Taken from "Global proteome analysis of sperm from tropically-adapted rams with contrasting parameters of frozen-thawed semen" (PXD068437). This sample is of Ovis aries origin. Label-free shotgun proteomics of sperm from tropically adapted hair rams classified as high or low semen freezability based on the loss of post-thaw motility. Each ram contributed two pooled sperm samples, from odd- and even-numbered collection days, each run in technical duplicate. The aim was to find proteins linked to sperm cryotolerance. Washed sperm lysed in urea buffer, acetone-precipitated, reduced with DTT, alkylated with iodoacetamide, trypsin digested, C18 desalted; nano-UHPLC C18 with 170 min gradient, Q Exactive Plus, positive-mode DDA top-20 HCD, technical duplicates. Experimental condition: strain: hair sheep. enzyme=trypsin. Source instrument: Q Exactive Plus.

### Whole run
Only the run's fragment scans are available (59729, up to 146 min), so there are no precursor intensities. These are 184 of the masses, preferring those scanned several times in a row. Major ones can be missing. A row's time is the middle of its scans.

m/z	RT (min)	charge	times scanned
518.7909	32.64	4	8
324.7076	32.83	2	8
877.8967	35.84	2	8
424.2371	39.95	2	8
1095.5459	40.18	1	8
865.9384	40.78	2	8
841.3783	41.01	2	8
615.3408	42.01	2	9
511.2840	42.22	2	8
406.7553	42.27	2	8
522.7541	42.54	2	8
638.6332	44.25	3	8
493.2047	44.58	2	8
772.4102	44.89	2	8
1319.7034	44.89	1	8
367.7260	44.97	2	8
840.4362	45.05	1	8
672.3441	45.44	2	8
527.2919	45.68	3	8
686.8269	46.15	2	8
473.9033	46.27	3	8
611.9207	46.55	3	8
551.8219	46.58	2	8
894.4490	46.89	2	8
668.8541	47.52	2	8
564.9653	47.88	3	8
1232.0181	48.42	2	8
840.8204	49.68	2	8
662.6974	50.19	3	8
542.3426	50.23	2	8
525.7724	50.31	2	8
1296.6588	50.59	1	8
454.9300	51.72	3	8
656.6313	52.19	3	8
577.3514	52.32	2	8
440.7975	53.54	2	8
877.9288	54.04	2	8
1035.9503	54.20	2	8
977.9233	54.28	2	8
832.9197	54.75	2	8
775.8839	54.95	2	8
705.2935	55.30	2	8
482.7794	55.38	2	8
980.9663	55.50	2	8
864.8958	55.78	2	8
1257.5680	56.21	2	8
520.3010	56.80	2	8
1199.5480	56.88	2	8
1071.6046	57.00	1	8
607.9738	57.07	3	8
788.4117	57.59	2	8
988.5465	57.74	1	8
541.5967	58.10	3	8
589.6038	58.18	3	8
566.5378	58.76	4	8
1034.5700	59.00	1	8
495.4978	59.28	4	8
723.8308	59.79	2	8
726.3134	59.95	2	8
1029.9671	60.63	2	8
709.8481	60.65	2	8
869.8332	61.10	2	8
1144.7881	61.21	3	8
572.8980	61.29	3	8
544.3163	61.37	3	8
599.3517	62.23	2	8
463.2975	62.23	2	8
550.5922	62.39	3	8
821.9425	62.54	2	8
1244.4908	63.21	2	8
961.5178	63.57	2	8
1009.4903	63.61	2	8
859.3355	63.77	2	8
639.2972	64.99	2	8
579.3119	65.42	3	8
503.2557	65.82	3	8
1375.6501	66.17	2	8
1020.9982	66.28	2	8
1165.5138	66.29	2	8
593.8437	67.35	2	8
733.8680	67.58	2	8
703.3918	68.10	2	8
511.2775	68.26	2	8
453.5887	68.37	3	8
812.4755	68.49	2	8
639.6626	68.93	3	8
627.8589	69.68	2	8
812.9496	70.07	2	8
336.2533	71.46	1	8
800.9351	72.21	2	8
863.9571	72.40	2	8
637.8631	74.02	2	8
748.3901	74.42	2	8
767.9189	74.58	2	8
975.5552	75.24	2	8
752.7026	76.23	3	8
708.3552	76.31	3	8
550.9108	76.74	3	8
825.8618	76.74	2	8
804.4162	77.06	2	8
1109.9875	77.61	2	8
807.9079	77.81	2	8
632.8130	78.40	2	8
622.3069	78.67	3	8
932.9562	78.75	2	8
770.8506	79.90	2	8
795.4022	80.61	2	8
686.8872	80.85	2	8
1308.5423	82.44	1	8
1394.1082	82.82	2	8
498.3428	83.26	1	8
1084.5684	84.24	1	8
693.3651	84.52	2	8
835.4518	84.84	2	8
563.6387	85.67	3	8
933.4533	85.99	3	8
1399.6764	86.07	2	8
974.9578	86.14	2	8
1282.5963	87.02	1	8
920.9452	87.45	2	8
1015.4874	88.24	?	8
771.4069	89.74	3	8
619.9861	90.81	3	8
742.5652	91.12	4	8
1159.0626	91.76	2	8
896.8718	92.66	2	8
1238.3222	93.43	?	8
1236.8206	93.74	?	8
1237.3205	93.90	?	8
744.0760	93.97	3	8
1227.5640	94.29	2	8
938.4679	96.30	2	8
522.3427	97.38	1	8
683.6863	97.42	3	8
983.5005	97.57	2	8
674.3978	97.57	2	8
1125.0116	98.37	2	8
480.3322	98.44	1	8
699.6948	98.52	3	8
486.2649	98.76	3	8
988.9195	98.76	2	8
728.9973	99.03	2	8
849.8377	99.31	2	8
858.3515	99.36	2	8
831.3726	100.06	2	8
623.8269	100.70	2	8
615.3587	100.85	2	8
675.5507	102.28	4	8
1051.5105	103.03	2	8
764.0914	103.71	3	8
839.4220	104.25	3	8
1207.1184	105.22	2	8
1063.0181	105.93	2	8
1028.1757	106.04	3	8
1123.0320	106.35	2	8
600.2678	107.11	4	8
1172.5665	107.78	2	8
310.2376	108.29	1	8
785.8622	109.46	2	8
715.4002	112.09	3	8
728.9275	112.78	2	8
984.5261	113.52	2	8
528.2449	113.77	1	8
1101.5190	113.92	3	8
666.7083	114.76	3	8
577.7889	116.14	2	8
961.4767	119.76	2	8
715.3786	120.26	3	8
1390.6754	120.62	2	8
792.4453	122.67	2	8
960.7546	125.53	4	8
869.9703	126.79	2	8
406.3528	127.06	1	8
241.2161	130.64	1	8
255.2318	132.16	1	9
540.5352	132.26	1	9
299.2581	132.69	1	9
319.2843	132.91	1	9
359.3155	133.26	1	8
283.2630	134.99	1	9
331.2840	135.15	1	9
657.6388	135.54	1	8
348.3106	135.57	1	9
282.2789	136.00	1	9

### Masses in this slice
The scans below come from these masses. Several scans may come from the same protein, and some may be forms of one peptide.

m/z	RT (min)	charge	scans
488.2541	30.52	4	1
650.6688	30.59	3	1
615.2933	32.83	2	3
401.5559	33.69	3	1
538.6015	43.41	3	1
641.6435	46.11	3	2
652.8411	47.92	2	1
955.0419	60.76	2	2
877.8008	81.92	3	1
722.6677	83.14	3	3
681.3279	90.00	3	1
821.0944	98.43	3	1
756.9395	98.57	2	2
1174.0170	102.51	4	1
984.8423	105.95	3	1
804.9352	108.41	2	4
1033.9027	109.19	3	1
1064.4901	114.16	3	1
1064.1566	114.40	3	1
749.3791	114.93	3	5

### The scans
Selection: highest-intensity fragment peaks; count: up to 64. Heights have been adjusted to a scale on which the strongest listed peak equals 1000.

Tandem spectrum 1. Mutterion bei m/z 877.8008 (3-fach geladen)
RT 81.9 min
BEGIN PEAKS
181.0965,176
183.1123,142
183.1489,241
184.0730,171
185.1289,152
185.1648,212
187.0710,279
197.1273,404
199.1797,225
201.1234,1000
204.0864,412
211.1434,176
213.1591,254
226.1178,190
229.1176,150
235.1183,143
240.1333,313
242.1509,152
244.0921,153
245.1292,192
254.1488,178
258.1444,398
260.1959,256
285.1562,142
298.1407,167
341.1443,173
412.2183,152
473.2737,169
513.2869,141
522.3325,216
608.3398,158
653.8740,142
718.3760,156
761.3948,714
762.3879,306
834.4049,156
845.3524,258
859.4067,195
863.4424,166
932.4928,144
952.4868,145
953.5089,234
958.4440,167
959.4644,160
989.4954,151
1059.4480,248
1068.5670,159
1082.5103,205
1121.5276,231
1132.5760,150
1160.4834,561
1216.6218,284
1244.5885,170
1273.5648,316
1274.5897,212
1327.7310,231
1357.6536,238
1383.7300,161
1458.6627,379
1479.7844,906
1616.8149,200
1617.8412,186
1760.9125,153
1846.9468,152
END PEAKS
Assignments:
* 260.1959 = y2
* 522.3325 = y4
* 1068.5670 = y9
* 1479.7844 = y13
* 201.1234 = b2
* 258.1444 = b3
* 183.1123 = b2-H2O
* 240.1333 = b3-H2O
* 244.0921 = GEG internal
* 254.1488 = GPV internal
* 285.1562 = GNI internal
* 341.1443 = GEGP internal
* 412.2183 = PSQV internal
* 473.2737 = PVIY internal
Possible identities:
#1 SIGEGPVIYVHPSQVDFGNIYVLK (moderate)
From: HYDIN axonemal central pair apparatus protein (HYDIN, A0AC11ED35), if the peptide is right

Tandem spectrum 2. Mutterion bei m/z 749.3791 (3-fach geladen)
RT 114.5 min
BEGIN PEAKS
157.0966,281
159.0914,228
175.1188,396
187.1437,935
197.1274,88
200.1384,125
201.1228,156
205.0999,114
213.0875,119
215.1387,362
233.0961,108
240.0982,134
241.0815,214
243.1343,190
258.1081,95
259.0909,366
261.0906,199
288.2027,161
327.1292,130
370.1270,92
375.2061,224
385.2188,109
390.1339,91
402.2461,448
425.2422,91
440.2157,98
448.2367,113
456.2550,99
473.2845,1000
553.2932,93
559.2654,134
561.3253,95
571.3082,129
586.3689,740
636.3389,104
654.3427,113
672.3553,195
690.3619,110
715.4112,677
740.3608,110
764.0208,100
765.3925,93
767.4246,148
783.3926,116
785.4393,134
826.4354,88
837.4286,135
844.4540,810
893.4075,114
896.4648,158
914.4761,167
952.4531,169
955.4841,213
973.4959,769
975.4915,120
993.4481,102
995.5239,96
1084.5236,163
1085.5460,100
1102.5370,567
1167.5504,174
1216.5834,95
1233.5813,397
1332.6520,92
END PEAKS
Assignments:
* 175.1188 = y1
* 288.2027 = y2
* 402.2461 = y3
* 473.2845 = y4
* 586.3689 = y5
* 715.4112 = y6
* 844.4540 = y7
* 973.4959 = y8
* 1102.5370 = y9
* 1233.5813 = y10
* 1332.6520 = y11
* 215.1387 = b2
* 559.2654 = b5
* 672.3553 = b6
* 785.4393 = b7
* 914.4761 = b8
* 385.2188 = y3-NH3
* 456.2550 = y4-NH3
* 826.4354 = y7-H2O
* 955.4841 = y8-H2O
* 1084.5236 = y9-H2O
* 197.1274 = b2-H2O
* 654.3427 = b6-H2O
* 767.4246 = b7-H2O
* 896.4648 = b8-H2O
* 187.1437 = a2
* 201.1228 = SL internal
* 233.0961 = ME-CO internal
* 240.0982 = EQ-H2O internal
* 241.0815 = EE-H2O internal
* 243.1343 = IE internal
* 258.1081 = EQ internal
* 259.0909 = EE internal
* 261.0906 = ME internal
* 390.1339 = MEE internal
Possible identities:
#1 TIEQSLLEVMEEEELANLR (very high)
From: Radial spoke head 3 (RSPH3, A0AC11B4Z7)

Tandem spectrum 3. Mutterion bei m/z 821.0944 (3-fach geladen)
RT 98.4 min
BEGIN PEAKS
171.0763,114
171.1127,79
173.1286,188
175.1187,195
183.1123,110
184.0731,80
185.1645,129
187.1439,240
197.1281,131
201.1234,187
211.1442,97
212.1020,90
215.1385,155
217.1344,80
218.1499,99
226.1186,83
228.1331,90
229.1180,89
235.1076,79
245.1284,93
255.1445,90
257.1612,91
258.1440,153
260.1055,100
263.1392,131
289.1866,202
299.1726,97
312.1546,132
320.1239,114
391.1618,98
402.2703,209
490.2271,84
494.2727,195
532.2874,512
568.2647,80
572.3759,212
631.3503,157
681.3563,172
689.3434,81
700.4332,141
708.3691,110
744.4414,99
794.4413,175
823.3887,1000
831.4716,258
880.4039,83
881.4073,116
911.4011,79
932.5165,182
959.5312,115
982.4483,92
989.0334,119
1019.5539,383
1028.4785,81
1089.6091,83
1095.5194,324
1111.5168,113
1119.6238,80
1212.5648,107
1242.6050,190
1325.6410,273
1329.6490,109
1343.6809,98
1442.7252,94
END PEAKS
Assignments:
* 218.1499 = y2
* 289.1866 = y3
* 402.2703 = y4
* 572.3759 = y6
* 700.4332 = y7
* 831.4716 = y8
* 932.5165 = y9
* 1019.5539 = y10
* 215.1385 = b2
* 681.3563 = b6
* 794.4413 = b7
* 1095.5194 = b10
* 1242.6050 = b11
* 1442.7252 = b13
* 201.1234 = y2-NH3
* 197.1281 = b2-H2O
* 1325.6410 = b12-H2O
* 187.1439 = a2
* 299.1726 = QGI internal
Possible identities:
#1 ITSLEHLGEDFTVSTMQGIIAAK (very high)
From: HYDIN axonemal central pair apparatus protein (HYDIN, A0AC11ED35)

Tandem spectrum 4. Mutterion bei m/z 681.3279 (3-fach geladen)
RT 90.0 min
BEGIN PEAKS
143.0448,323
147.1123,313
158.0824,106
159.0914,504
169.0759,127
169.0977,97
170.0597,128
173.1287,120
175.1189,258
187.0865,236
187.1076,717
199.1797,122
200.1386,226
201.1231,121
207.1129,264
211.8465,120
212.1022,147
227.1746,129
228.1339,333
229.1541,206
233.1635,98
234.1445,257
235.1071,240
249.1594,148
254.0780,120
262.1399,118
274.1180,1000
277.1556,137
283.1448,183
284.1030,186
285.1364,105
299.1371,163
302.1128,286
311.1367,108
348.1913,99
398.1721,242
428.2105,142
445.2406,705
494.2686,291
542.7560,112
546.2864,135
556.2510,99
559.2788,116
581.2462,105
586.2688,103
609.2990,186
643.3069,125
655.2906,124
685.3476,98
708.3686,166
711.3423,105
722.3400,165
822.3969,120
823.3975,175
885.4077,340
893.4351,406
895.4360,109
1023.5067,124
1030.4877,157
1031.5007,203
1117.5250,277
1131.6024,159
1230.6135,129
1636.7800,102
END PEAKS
Assignments:
* 147.1123 = y1
* 234.1445 = y2
* 348.1913 = y3
* 445.2406 = y4
* 546.2864 = y5
* 822.3969 = y7
* 893.4351 = y8
* 1030.4877 = y9
* 1117.5250 = y10
* 1230.6135 = y11
* 302.1128 = b2
* 428.2105 = y4-NH3
* 284.1030 = b2-H2O
* 274.1180 = a2
* 299.1371 = PNS internal
* 398.1721 = SFY internal
* 159.0914 = Imm-W
Possible identities:
#1 DWSFYLLSHAEFTPNSK (very high)
From: Beta-2-microglobulin (B2M, Q6QAT4)

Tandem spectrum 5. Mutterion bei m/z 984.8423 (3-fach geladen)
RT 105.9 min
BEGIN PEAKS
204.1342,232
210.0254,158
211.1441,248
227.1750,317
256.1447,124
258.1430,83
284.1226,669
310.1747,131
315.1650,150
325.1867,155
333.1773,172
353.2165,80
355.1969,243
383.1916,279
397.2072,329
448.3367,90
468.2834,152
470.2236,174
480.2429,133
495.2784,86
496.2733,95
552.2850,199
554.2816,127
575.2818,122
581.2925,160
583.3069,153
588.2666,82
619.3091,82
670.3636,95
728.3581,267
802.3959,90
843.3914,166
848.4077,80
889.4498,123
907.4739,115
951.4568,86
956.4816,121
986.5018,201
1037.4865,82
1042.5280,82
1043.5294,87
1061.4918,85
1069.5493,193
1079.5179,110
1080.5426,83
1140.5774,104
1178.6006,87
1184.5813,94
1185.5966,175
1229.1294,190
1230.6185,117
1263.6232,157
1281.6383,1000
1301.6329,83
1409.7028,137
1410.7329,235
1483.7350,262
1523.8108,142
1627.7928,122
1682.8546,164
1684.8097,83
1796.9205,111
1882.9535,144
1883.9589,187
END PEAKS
Assignments:
* 204.1342 = y2
* 333.1773 = y3
* 480.2429 = y4
* 581.2925 = y5
* 728.3581 = y6
* 843.3914 = y7
* 956.4816 = y8
* 1069.5493 = y9
* 1184.5813 = y10
* 1281.6383 = y11
* 1682.8546 = y14
* 1882.9535 = y16
* 1080.5426 = y18(2+)
* 1185.5966 = y20(2+)
* 1229.1294 = y21(2+)
* 211.1441 = b2
* 397.2072 = b4
* 496.2733 = b5
* 583.3069 = b6
* 907.4739 = b9
* 1883.9589 = b17
* 315.1650 = y3-H2O
* 470.2236 = y8-NH3(2+)
* 1263.6232 = y11-H2O
* 889.4498 = y15-H2O(2+)
* 1140.5774 = b11-NH3
* 468.2834 = a5
* 227.1750 = LL internal
* 284.1226 = PAD internal
* 325.1867 = PIN internal
* 383.1916 = PADV internal
* 554.2816 = PDLLD internal
* 575.2818 = PINYS internal
Possible identities:
#1 LPADVSPINYSLC(+57.02)LKPDLLDFTFEGK (very high)
From: Aminopeptidase puromycin sensitive (NPEPPS, A0AC11C7S4)

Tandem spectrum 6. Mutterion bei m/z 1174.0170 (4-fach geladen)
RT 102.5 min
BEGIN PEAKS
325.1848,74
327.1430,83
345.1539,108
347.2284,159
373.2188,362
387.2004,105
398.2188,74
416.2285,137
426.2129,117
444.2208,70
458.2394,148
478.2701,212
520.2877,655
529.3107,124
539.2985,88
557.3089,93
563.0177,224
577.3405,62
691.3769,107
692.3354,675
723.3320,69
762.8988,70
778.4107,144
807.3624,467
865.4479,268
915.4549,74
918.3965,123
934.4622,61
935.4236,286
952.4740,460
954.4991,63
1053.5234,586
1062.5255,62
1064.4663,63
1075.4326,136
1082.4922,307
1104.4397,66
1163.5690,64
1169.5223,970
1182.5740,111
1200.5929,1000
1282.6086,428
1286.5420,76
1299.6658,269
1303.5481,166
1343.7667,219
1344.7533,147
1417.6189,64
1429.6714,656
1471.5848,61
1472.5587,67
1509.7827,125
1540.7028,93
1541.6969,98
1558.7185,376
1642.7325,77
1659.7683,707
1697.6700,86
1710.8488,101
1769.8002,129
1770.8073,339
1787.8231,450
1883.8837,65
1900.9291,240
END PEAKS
Assignments: none
Possible identities: no peptide assigned

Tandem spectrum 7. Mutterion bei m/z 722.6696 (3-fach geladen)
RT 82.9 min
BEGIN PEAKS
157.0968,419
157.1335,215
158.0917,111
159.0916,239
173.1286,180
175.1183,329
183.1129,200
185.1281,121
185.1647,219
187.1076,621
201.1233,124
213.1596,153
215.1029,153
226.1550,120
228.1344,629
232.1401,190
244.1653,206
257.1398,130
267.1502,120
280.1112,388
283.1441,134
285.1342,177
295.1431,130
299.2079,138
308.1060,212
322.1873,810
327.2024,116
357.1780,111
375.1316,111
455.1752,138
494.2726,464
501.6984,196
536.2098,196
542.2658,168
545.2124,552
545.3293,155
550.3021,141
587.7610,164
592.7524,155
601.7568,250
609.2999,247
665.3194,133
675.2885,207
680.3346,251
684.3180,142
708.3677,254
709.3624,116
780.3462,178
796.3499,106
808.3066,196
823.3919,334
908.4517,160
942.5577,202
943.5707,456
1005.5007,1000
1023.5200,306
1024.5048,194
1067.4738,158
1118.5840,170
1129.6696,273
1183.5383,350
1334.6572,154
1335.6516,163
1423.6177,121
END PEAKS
Assignments:
* 175.1183 = y1
* 322.1873 = y2
* 550.3021 = y4
* 665.3194 = y5
* 780.3462 = y6
* 908.4517 = y7
* 1005.5007 = y8
* 1118.5840 = y9
* 1334.6572 = y11
* 215.1029 = b2
* 375.1316 = b3
* 158.0917 = y1-NH3
* 187.1076 = a2
* 455.1752 = C(+57.02)FF internal
* 684.3180 = PKDDLD internal
* 1335.6516 = y11 iso1
Possible identities:
#1 DVC(+57.02)FFYSEIPKDDLDFR (very high)
From: Uncharacterized protein (JEQ12_000629, A0A836AID1)

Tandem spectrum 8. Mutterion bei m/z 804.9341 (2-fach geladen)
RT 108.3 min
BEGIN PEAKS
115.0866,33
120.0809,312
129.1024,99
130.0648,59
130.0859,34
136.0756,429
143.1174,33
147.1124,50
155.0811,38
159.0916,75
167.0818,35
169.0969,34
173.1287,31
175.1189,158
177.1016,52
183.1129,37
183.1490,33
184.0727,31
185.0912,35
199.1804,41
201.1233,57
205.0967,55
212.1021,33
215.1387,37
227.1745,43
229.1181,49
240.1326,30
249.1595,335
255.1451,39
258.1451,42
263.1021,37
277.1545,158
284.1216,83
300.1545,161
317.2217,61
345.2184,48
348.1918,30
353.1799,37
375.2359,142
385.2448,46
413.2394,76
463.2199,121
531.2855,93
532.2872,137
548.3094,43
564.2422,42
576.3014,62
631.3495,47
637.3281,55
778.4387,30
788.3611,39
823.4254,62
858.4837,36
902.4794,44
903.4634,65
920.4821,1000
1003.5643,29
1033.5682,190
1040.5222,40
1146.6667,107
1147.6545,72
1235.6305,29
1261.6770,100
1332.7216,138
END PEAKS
Assignments:
* 175.1189 = y1
* 375.2359 = y3
* 637.3281 = y5
* 823.4254 = y7
* 920.4821 = y8
* 1033.5682 = y9
* 1146.6667 = y10
* 1261.6770 = y11
* 631.3495 = y11(2+)
* 1332.7216 = y12
* 277.1545 = b2
* 348.1918 = b3
* 463.2199 = b4
* 576.3014 = b5
* 902.4794 = y8-H2O
* 903.4634 = y8-NH3
* 249.1595 = a2
* 548.3094 = a5
* 167.0818 = PS-H2O internal
* 173.1287 = SL-CO internal
* 183.1129 = SL-H2O internal
* 185.0912 = PS internal
* 199.1804 = LL-CO internal
* 201.1233 = SL internal
* 227.1745 = LL internal
* 229.1181 = DL internal
* 263.1021 = FD internal
* 300.1545 = LAD internal
* 413.2394 = LADL internal
* 120.0809 = Imm-F
* 136.0756 = Imm-Y
Possible identities:
#1 YLADLLPSVFDSLR (very high)
From: Radial spoke head 3 (RSPH3, A0AC11B4Z7)

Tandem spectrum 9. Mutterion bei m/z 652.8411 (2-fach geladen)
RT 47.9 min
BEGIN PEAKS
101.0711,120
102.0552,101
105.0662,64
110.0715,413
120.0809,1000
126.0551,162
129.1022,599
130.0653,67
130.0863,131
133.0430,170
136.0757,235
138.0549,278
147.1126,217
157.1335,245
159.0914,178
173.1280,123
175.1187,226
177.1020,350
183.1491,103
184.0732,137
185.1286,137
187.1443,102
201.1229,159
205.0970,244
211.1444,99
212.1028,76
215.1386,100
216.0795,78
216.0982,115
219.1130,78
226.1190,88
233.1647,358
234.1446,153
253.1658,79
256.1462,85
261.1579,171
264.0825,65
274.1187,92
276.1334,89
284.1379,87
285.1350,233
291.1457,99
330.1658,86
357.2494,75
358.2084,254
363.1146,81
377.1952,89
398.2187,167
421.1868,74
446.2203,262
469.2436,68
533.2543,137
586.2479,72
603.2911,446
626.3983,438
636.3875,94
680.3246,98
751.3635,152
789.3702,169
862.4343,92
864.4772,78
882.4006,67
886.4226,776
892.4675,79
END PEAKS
Assignments:
* 147.1126 = y1
* 261.1579 = y2
* 358.2084 = y3
* 862.4343 = y7
* 215.1386 = b2
* 330.1658 = b3
* 129.1022 = y1-H2O
* 130.0863 = y1-NH3
* 469.2436 = y4-H2O
* 187.1443 = a2
* 102.0552 = Imm-E
* 120.0809 = Imm-F
Possible identities:
#1 ITDIFEVEPNK (very high)
From: HYDIN axonemal central pair apparatus protein (HYDIN, A0AC11ED35)

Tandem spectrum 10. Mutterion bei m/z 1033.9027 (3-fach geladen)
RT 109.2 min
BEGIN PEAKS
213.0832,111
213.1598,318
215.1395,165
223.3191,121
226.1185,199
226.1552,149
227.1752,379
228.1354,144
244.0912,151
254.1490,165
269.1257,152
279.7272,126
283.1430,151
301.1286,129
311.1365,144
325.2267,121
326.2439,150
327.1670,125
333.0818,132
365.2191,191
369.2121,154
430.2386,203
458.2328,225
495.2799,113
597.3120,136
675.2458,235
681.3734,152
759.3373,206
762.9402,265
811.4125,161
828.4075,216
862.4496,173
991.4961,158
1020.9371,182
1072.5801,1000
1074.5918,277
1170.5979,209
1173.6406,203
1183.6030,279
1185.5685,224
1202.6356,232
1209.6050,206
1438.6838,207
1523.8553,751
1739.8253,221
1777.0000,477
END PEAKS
Assignments:
* 458.2328 = y4
* 862.4496 = y8
* 1072.5801 = y10
* 1523.8553 = y14
* 1777.0000 = y17
* 213.1598 = b2
* 828.4075 = b8
* 1209.6050 = b12
* 1183.6030 = y11-NH3
* 254.1490 = PGV internal
* 269.1257 = PGN internal
Possible identities:
#1 VLTDPQSSPGNLLPGVPLIQPLSGFISSHK selected as M+1 (high)
From: HYDIN axonemal central pair apparatus protein (HYDIN, A0AC11ED35)

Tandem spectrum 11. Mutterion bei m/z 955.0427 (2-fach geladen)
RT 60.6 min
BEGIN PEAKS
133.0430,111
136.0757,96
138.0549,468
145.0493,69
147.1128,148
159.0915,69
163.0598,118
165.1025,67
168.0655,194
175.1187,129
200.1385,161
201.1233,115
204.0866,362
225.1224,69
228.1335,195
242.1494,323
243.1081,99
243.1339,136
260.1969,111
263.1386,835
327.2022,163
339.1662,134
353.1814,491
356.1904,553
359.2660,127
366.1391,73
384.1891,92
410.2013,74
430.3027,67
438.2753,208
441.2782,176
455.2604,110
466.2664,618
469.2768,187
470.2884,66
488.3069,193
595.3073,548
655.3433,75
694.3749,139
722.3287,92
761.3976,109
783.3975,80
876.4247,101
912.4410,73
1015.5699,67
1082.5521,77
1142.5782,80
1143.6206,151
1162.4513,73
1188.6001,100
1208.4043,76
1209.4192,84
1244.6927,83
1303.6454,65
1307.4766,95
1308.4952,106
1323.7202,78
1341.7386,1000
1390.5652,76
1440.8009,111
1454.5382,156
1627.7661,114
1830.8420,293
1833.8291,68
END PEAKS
Assignments:
* 147.1128 = y1
* 260.1969 = y2
* 430.3027 = y4
* 1015.5699 = y9
* 1244.6927 = y12
* 1341.7386 = y13
* 1440.8009 = y14
* 242.1494 = b2
* 356.1904 = b3
* 469.2768 = b4
* 1323.7202 = y13-H2O
* 225.1224 = b2-NH3
* 339.1662 = b3-NH3
* 327.2022 = NIV internal
* 455.2604 = QNIV internal
Possible identities:
#1 LQNIVPTGATNLQEGLIK (very high)
From: Uncharacterized protein (A0AC11DP43)

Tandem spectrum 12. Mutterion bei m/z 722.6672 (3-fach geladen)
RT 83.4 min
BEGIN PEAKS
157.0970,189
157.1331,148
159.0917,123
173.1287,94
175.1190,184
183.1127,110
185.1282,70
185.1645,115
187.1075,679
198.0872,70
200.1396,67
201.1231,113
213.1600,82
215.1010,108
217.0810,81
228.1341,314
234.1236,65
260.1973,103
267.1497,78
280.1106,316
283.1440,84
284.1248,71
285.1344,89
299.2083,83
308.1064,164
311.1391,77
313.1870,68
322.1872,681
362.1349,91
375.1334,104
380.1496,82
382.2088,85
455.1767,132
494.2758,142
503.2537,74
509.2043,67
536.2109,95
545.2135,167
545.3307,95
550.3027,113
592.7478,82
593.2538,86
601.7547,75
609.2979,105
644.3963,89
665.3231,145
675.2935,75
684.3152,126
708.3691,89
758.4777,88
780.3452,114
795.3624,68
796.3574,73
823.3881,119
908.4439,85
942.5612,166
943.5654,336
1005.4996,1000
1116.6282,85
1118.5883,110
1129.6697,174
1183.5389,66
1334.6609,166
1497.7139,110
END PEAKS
Same precursor as scan 7. The peaks in common include that scan's y2, y4, y5, y6, y7, y8, y9 and y11.
Assignments:
* 175.1190 = y1
* 322.1872 = y2
* 550.3027 = y4
* 665.3231 = y5
* 780.3452 = y6
* 908.4439 = y7
* 1005.4996 = y8
* 503.2537 = y8(2+)
* 1118.5883 = y9
* 1334.6609 = y11
* 1497.7139 = y12
* 215.1010 = b2
* 375.1334 = b3
* 187.1075 = a2
* 455.1767 = C(+57.02)FF internal
* 684.3152 = PKDDLD internal
Possible identities:
#1 DVC(+57.02)FFYSEIPKDDLDFR (very high)
From: Uncharacterized protein (JEQ12_000629, A0A836AID1)

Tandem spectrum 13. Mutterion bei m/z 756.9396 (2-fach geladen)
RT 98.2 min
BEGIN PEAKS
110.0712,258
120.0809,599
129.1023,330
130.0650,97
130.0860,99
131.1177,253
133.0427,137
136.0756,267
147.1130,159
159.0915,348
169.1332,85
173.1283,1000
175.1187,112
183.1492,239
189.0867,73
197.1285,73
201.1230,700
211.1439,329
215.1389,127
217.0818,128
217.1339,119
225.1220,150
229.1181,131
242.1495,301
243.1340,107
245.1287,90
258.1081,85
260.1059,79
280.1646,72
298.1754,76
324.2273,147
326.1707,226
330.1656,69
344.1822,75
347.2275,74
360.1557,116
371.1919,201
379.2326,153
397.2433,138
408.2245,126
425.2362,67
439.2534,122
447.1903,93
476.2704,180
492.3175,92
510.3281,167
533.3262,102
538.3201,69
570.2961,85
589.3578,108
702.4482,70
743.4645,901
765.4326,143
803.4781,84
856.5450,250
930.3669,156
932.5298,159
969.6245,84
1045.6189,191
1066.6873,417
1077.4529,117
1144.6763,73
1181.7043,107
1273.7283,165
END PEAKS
Assignments: none
Possible identities: no reliable match
A peptide near this m/z would explain some peaks: LQEVIETLLSLEK [z=2] - y1 147.1130, b2 242.1495, b3 371.1919, y4 476.2704, y5 589.3578, y8 932.5298, y9 1045.6189, y10 1144.6763, y11 1273.7283

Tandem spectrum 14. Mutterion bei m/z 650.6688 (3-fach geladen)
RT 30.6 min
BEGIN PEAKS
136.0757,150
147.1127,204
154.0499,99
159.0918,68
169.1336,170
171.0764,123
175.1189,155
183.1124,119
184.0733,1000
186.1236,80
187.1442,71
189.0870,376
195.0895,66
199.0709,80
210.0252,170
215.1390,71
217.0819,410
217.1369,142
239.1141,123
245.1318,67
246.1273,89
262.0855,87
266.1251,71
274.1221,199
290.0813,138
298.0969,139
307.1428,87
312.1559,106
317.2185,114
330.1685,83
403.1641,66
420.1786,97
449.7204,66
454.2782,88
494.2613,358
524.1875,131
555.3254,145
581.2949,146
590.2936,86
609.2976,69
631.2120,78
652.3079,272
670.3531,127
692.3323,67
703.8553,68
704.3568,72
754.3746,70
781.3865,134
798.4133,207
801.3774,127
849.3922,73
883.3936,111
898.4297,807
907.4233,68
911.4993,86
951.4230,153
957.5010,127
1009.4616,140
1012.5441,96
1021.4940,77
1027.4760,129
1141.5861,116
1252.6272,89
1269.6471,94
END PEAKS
Assignments:
* 147.1127 = y1
* 317.2185 = y3
* 454.2782 = y4
* 555.3254 = y5
* 670.3531 = y6
* 798.4133 = y7
* 911.4993 = y8
* 1012.5441 = y9
* 1141.5861 = y10
* 1269.6471 = y11
* 703.8553 = y12(2+)
* 754.3746 = y13(2+)
* 217.0819 = b2
* 330.1685 = b3
* 781.3865 = y7-NH3
* 1252.6272 = y11-NH3
* 199.0709 = b2-H2O
* 312.1559 = b3-H2O
* 1021.4940 = b9-H2O
* 189.0870 = a2
* 704.3568 = y12(2+) iso1
Possible identities:
#1 SEILTHQETIQDTHGIK (very high)
From: Uncharacterized protein (JEQ12_000629, A0A836AID1)

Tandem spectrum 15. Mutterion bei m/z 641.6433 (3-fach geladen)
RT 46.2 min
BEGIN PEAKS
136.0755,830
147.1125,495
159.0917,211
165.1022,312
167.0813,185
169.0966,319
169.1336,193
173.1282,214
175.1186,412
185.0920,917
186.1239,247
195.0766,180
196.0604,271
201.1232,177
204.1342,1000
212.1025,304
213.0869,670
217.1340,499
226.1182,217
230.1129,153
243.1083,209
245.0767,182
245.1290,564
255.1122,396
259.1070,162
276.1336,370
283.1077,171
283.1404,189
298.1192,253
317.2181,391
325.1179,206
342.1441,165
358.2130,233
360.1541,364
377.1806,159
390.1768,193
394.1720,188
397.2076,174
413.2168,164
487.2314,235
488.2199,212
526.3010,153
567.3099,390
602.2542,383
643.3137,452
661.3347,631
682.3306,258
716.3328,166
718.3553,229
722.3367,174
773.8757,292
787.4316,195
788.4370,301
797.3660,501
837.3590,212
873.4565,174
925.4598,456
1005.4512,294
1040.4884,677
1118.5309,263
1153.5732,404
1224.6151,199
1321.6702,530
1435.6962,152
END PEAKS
Assignments:
* 147.1125 = y1
* 204.1342 = y2
* 317.2181 = y3
* 567.3099 = y5
* 797.3660 = y7
* 925.4598 = y8
* 1040.4884 = y9
* 1153.5732 = y10
* 1224.6151 = y11
* 1321.6702 = y12
* 661.3347 = y12(2+)
* 1435.6962 = y13
* 718.3553 = y13(2+)
* 213.0869 = b2
* 360.1541 = b3
* 488.2199 = b4
* 602.2542 = b5
* 186.1239 = y2-H2O
* 390.1768 = y7-H2O(2+)
* 773.8757 = y14-NH3(2+)
* 195.0766 = b2-H2O
* 342.1441 = b3-H2O
* 185.0920 = a2
* 169.0966 = PA internal
* 212.1025 = NP internal
* 217.1340 = PF-CO internal
* 243.1083 = QN internal
* 245.1290 = PF internal
* 276.1336 = FQ internal
* 283.1404 = NPA internal
* 397.2076 = PALD internal
* 487.2314 = PFQN internal
* 136.0755 = Imm-Y
Possible identities:
#1 DPFQNPALDKDDSYLGK (very high)
From: Uncharacterized protein (JEQ12_000629, A0A836AID1)

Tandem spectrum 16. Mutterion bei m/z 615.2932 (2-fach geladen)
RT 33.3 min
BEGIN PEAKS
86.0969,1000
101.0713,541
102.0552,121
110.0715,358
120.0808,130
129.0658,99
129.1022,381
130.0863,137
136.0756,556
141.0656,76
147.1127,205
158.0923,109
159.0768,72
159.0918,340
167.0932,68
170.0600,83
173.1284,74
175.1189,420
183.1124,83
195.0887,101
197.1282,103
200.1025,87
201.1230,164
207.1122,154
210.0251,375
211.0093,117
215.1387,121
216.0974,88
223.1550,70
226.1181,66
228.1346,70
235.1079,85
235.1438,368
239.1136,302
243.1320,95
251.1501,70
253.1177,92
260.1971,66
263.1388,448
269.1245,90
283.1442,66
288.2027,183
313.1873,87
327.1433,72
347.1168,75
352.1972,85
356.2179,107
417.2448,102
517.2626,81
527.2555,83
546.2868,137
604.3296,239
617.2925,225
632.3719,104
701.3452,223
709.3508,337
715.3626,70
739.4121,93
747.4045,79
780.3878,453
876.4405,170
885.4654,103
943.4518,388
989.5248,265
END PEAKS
Assignments:
* 175.1189 = y1
* 288.2027 = y2
* 417.2448 = y3
* 546.2868 = y4
* 709.3508 = y5
* 780.3878 = y6
* 943.4518 = y7
* 159.0768 = b2
* 158.0923 = y1-NH3
* 527.2555 = y8-H2O(2+)
* 141.0656 = b2-H2O
* 269.1245 = b3-H2O
* 86.0969 = Imm-L/I
* 101.0713 = Imm-Q
* 102.0552 = Imm-E
* 136.0756 = Imm-Y
Possible identities:
#1 ASQYAYEELR (very high)
From: Radial spoke head 3 (RSPH3, A0AC11B4Z7)

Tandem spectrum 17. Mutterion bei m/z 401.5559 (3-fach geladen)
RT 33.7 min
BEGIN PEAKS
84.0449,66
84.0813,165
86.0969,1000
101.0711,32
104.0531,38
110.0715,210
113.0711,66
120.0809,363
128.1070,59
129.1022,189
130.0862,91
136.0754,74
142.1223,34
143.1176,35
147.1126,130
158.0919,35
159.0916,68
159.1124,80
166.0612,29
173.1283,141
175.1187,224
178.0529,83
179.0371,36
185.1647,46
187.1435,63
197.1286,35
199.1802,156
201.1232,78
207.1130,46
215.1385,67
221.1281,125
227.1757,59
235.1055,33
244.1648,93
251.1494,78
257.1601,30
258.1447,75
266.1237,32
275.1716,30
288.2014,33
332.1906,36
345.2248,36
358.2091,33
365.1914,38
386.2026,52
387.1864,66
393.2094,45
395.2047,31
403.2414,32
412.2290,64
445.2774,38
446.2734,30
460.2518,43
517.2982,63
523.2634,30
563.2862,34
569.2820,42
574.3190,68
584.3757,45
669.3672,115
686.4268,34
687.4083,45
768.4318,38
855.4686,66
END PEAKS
Assignments:
* 147.1126 = y1
* 275.1716 = y2
* 412.2290 = y3
* 669.3672 = y6
* 768.4318 = y7
* 855.4686 = y8
* 201.1232 = b2
* 129.1022 = y1-H2O
* 130.0862 = y1-NH3
* 257.1601 = y2-H2O
* 258.1447 = y2-NH3
* 395.2047 = y3-NH3
* 173.1283 = a2
* 207.1130 = FS-CO internal
* 235.1055 = FS internal
* 251.1494 = LH internal
* 266.1237 = HQ internal
* 84.0449 = Imm-Q-NH3
* 84.0813 = Imm-K-NH3
* 86.0969 = Imm-L/I
* 101.0711 = Imm-Q
* 110.0715 = Imm-H
* 120.0809 = Imm-F
Possible identities:
#1 VTFSVSGLHQK (very high)
From: Uncharacterized protein (A0AC11DP43)

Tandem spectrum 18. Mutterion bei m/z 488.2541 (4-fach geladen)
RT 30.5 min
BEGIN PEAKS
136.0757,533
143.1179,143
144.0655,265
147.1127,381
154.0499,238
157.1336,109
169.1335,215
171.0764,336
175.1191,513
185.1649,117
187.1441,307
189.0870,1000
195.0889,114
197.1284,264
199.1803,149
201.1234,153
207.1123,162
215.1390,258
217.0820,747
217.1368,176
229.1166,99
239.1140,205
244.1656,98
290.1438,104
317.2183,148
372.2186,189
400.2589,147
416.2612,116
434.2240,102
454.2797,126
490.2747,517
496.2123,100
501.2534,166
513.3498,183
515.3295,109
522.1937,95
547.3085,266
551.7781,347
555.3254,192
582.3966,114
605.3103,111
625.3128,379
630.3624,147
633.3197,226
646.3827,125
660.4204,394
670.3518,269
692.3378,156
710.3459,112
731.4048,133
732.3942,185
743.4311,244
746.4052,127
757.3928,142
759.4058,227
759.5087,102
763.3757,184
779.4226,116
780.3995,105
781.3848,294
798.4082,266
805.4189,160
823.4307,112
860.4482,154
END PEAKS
The same neutral mass as scan 14, in a different charge state and at about the same time. Shared peaks include scan 14's b2, y1, y3, y4, y5, y6 and y7.
Assignments:
* 147.1127 = y1
* 317.2183 = y3
* 454.2797 = y4
* 555.3254 = y5
* 670.3518 = y6
* 798.4082 = y7
* 217.0820 = b2
* 780.3995 = y7-H2O
* 781.3848 = y7-NH3
* 189.0870 = a2
* 496.2123 = THQE internal
Possible identities:
#1 SEILTHQETIQDTHGIK (high)
From: Uncharacterized protein (JEQ12_000629, A0A836AID1)

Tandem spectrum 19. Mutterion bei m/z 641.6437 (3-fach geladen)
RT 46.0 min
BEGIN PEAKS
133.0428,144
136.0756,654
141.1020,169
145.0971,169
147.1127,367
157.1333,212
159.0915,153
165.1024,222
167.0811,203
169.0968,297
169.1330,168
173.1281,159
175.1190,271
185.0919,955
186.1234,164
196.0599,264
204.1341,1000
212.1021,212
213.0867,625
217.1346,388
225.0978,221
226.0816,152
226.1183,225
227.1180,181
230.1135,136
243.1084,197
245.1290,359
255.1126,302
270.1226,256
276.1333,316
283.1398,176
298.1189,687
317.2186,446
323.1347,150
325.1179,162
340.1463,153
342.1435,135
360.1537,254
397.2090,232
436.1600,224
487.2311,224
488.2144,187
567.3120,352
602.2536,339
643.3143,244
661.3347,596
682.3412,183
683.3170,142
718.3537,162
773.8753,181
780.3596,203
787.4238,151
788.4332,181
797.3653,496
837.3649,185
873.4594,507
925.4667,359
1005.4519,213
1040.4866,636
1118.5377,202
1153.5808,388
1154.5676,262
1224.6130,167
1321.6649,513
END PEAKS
Same precursor as scan 15 and at about the same time. Recurring here: scan 15's y7, y8, y9, y10, y11, y12, y12(2+) and y13(2+).
Assignments:
* 147.1127 = y1
* 204.1341 = y2
* 317.2186 = y3
* 567.3120 = y5
* 682.3412 = y6
* 797.3653 = y7
* 925.4667 = y8
* 1040.4866 = y9
* 1153.5808 = y10
* 1224.6130 = y11
* 1321.6649 = y12
* 661.3347 = y12(2+)
* 718.3537 = y13(2+)
* 213.0867 = b2
* 360.1537 = b3
* 488.2144 = b4
* 602.2536 = b5
* 186.1234 = y2-H2O
* 773.8753 = y14-NH3(2+)
* 342.1435 = b3-H2O
* 185.0919 = a2
* 141.1020 = PA-CO internal
* 169.0968 = PA internal
* 212.1021 = NP internal
* 217.1346 = PF-CO internal
* 243.1084 = QN internal
* 245.1290 = PF internal
* 276.1333 = FQ internal
* 283.1398 = NPA internal
* 397.2090 = PALD internal
* 487.2311 = PFQN internal
* 136.0756 = Imm-Y
Possible identities:
#1 DPFQNPALDKDDSYLGK (very high)
From: Uncharacterized protein (JEQ12_000629, A0A836AID1)

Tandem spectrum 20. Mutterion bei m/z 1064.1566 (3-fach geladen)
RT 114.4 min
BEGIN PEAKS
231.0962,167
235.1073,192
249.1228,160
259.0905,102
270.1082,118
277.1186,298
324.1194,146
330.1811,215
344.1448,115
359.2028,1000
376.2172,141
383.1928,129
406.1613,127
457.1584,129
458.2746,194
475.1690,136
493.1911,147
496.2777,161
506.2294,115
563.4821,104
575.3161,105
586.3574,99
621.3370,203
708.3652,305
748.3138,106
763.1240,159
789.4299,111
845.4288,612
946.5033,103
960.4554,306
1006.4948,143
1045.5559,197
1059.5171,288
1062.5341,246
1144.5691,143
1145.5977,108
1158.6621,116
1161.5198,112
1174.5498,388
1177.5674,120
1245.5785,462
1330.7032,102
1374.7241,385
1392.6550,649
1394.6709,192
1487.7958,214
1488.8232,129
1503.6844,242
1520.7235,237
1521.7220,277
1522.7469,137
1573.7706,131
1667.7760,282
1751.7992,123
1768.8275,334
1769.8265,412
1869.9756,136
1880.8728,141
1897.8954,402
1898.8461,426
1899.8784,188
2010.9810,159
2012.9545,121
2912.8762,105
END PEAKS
Assignments:
* 359.2028 = y3
* 458.2746 = y4
* 621.3370 = y5
* 708.3652 = y6
* 845.4288 = y7
* 960.4554 = y8
* 1059.5171 = y9
* 1174.5498 = y10
* 1245.5785 = y11
* 1392.6550 = y12
* 1520.7235 = y13
* 1667.7760 = y14
* 1768.8275 = y15
* 1897.8954 = y16
* 2010.9810 = y17
* 1177.5674 = y20(2+)
* 1503.6844 = y13-NH3
* 1751.7992 = y15-NH3
* 1880.8728 = y16-NH3
* 330.1811 = b3-H2O
* 231.0962 = ET internal
* 235.1073 = SF internal
* 249.1228 = TF internal
* 259.0905 = EE internal
* 277.1186 = FE internal
* 344.1448 = EDV internal
* 406.1613 = FEE internal
* 475.1690 = TEED internal
* 493.1911 = SFEE internal
* 1521.7220 = y13 iso1
* 1769.8265 = y15 iso1
Possible identities:
#1 ISFEETEEDVIETFQFADVDHSYVPSR selected as M+1 (very high)
From: Coiled-coil domain-containing protein 183 (JEQ12_013375, A0A836AJH0)

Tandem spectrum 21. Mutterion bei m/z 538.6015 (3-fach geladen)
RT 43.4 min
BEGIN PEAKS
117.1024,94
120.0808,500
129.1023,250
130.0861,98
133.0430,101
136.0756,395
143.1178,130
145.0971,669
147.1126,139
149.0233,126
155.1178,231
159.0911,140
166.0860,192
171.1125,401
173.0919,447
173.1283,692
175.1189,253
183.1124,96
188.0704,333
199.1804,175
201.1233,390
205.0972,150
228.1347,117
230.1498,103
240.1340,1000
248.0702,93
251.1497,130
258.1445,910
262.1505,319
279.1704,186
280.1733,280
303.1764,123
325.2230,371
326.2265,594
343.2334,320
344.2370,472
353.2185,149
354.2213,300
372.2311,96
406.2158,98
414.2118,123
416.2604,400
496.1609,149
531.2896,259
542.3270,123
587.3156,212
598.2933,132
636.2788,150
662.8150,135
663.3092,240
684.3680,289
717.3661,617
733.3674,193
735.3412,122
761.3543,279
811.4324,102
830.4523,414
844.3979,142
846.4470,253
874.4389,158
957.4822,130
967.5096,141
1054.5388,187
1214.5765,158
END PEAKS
Assignments:
* 175.1189 = y1
* 303.1764 = y3
* 416.2604 = y4
* 531.2896 = y5
* 717.3661 = y6
* 830.4523 = y7
* 967.5096 = y8
* 1054.5388 = y9
* 1214.5765 = y10
* 173.0919 = b2
* 662.8150 = y11-H2O(2+)
* 663.3092 = y11-NH3(2+)
* 145.0971 = a2
* 133.0430 = Imm-C(cam)
* 159.0911 = Imm-W
Possible identities:
#1 TAVQC(+57.02)SHLWDIAGR (very high)
From: Coiled-coil domain-containing protein 183 (JEQ12_013375, A0A836AJH0)

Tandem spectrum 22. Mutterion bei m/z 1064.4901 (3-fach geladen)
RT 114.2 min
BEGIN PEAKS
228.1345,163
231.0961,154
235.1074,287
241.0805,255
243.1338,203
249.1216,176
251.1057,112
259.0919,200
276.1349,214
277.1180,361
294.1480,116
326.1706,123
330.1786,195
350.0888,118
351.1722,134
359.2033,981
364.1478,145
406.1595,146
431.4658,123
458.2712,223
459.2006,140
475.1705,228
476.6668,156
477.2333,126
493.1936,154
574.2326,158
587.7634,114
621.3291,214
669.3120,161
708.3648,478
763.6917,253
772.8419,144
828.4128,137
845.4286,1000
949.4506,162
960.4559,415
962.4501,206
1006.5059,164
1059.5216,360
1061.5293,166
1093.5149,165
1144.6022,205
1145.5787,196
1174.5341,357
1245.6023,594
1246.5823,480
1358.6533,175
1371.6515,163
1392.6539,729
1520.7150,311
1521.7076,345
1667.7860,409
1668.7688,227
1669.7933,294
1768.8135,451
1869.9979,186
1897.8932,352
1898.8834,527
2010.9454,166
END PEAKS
Assignments:
* 359.2033 = y3
* 458.2712 = y4
* 621.3291 = y5
* 708.3648 = y6
* 845.4286 = y7
* 960.4559 = y8
* 1059.5216 = y9
* 1174.5341 = y10
* 1245.6023 = y11
* 1392.6539 = y12
* 1520.7150 = y13
* 1667.7860 = y14
* 1768.8135 = y15
* 1897.8932 = y16
* 949.4506 = y16(2+)
* 2010.9454 = y17
* 477.2333 = b4
* 828.4128 = y7-NH3
* 330.1786 = b3-H2O
* 231.0961 = ET internal
* 235.1074 = SF internal
* 241.0805 = EE-H2O internal
* 243.1338 = IE internal
* 249.1216 = TF internal
* 259.0919 = EE internal
* 276.1349 = FQ internal
* 277.1180 = FE internal
* 364.1478 = SFE internal
* 406.1595 = FEE internal
* 475.1705 = TEED internal
* 493.1936 = SFEE internal
* 1521.7076 = y13 iso1
* 1898.8834 = y16 iso1
Possible identities:
#1 ISFEETEEDVIETFQFADVDHSYVPSR selected as M+2 (very high)
From: Coiled-coil domain-containing protein 183 (JEQ12_013375, A0A836AJH0)

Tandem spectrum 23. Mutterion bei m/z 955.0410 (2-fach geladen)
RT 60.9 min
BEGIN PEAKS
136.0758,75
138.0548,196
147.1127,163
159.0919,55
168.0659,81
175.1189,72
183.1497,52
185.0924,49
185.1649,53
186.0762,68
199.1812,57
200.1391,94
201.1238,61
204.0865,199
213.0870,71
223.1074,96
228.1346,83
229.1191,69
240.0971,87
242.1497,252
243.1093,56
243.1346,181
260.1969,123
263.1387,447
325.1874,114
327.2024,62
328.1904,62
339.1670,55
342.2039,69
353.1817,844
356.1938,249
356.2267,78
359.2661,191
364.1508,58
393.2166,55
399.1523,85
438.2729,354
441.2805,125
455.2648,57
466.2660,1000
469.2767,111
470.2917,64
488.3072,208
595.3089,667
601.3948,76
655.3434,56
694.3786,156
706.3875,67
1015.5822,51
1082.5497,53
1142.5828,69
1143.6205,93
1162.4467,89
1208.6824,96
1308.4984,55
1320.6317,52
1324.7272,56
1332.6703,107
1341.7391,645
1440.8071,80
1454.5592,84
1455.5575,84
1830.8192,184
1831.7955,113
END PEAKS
Same precursor as scan 11 and at about the same time. Recurring here: that scan's b2, b3, b4, y1, y2, y9, y13 and y14.
Assignments:
* 147.1127 = y1
* 260.1969 = y2
* 1015.5822 = y9
* 1341.7391 = y13
* 1440.8071 = y14
* 242.1497 = b2
* 356.1938 = b3
* 469.2767 = b4
* 339.1670 = b3-NH3
* 441.2805 = a4
Possible identities:
#1 LQNIVPTGATNLQEGLIK (high)
From: Uncharacterized protein (A0AC11DP43)

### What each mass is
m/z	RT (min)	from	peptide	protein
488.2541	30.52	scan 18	SEILTHQETIQDTHGIK	Uncharacterized protein (A0A836AID1)
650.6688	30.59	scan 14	SEILTHQETIQDTHGIK	Uncharacterized protein (A0A836AID1)
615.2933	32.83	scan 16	ASQYAYEELR	RSPH3
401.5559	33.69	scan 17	VTFSVSGLHQK	Uncharacterized protein (A0AC11DP43)
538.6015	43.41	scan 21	TAVQC(+57.02)SHLWDIAGR	Coiled-coil domain-containing protein 183 (A0A836AJH0)
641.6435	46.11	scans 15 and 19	DPFQNPALDKDDSYLGK	Uncharacterized protein (A0A836AID1)
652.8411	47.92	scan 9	ITDIFEVEPNK	HYDIN
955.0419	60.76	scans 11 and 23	LQNIVPTGATNLQEGLIK	Uncharacterized protein (A0AC11DP43)
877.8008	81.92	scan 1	SIGEGPVIYVHPSQVDFGNIYVLK (uncertain)	HYDIN, if the peptide is right
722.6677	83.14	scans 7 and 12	DVC(+57.02)FFYSEIPKDDLDFR	Uncharacterized protein (A0A836AID1)
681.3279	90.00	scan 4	DWSFYLLSHAEFTPNSK	B2M
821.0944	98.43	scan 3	ITSLEHLGEDFTVSTMQGIIAAK	HYDIN
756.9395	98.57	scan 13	unassigned	-
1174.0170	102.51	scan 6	unassigned	-
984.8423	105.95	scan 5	LPADVSPINYSLC(+57.02)LKPDLLDFTFEGK	NPEPPS
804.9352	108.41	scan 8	YLADLLPSVFDSLR	RSPH3
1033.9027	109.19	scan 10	VLTDPQSSPGNLLPGVPLIQPLSGFISSHK selected as M+1	HYDIN
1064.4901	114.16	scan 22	ISFEETEEDVIETFQFADVDHSYVPSR selected as M+2	Coiled-coil domain-containing protein 183 (A0A836AJH0)
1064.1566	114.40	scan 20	ISFEETEEDVIETFQFADVDHSYVPSR selected as M+1	Coiled-coil domain-containing protein 183 (A0A836AJH0)
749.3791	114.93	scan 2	TIEQSLLEVMEEEELANLR	RSPH3

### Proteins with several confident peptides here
- Scans 2, 8 and 16: 3 peptides of Radial spoke head 3 (RSPH3, A0AC11B4Z7). These scans cover residues 310-338 and 389-402 of its 546 residues.
- Scans 3, 9 and 10: 3 peptides of HYDIN axonemal central pair apparatus protein (HYDIN, A0AC11ED35). These scans cover residues 1412-1441, 2936-2958 and 3376-3386 of its 5083 residues. Scan 1 may belong here too.
- Scans 7, 12, 14, 15, 18 and 19: 3 peptides of Uncharacterized protein (JEQ12_000629, A0A836AID1). These scans cover residues 6-22, 59-75 and 91-107 of its 170 residues.
- Scans 11, 17 and 23: 2 peptides of Uncharacterized protein (A0AC11DP43). These scans cover residues 218-235 and 347-357 of its 1137 residues.
- Scans 20, 21 and 22: 2 peptides of Coiled-coil domain-containing protein 183 (JEQ12_013375, A0A836AJH0). These scans cover residues 389-402 and 566-592 of its 615 residues.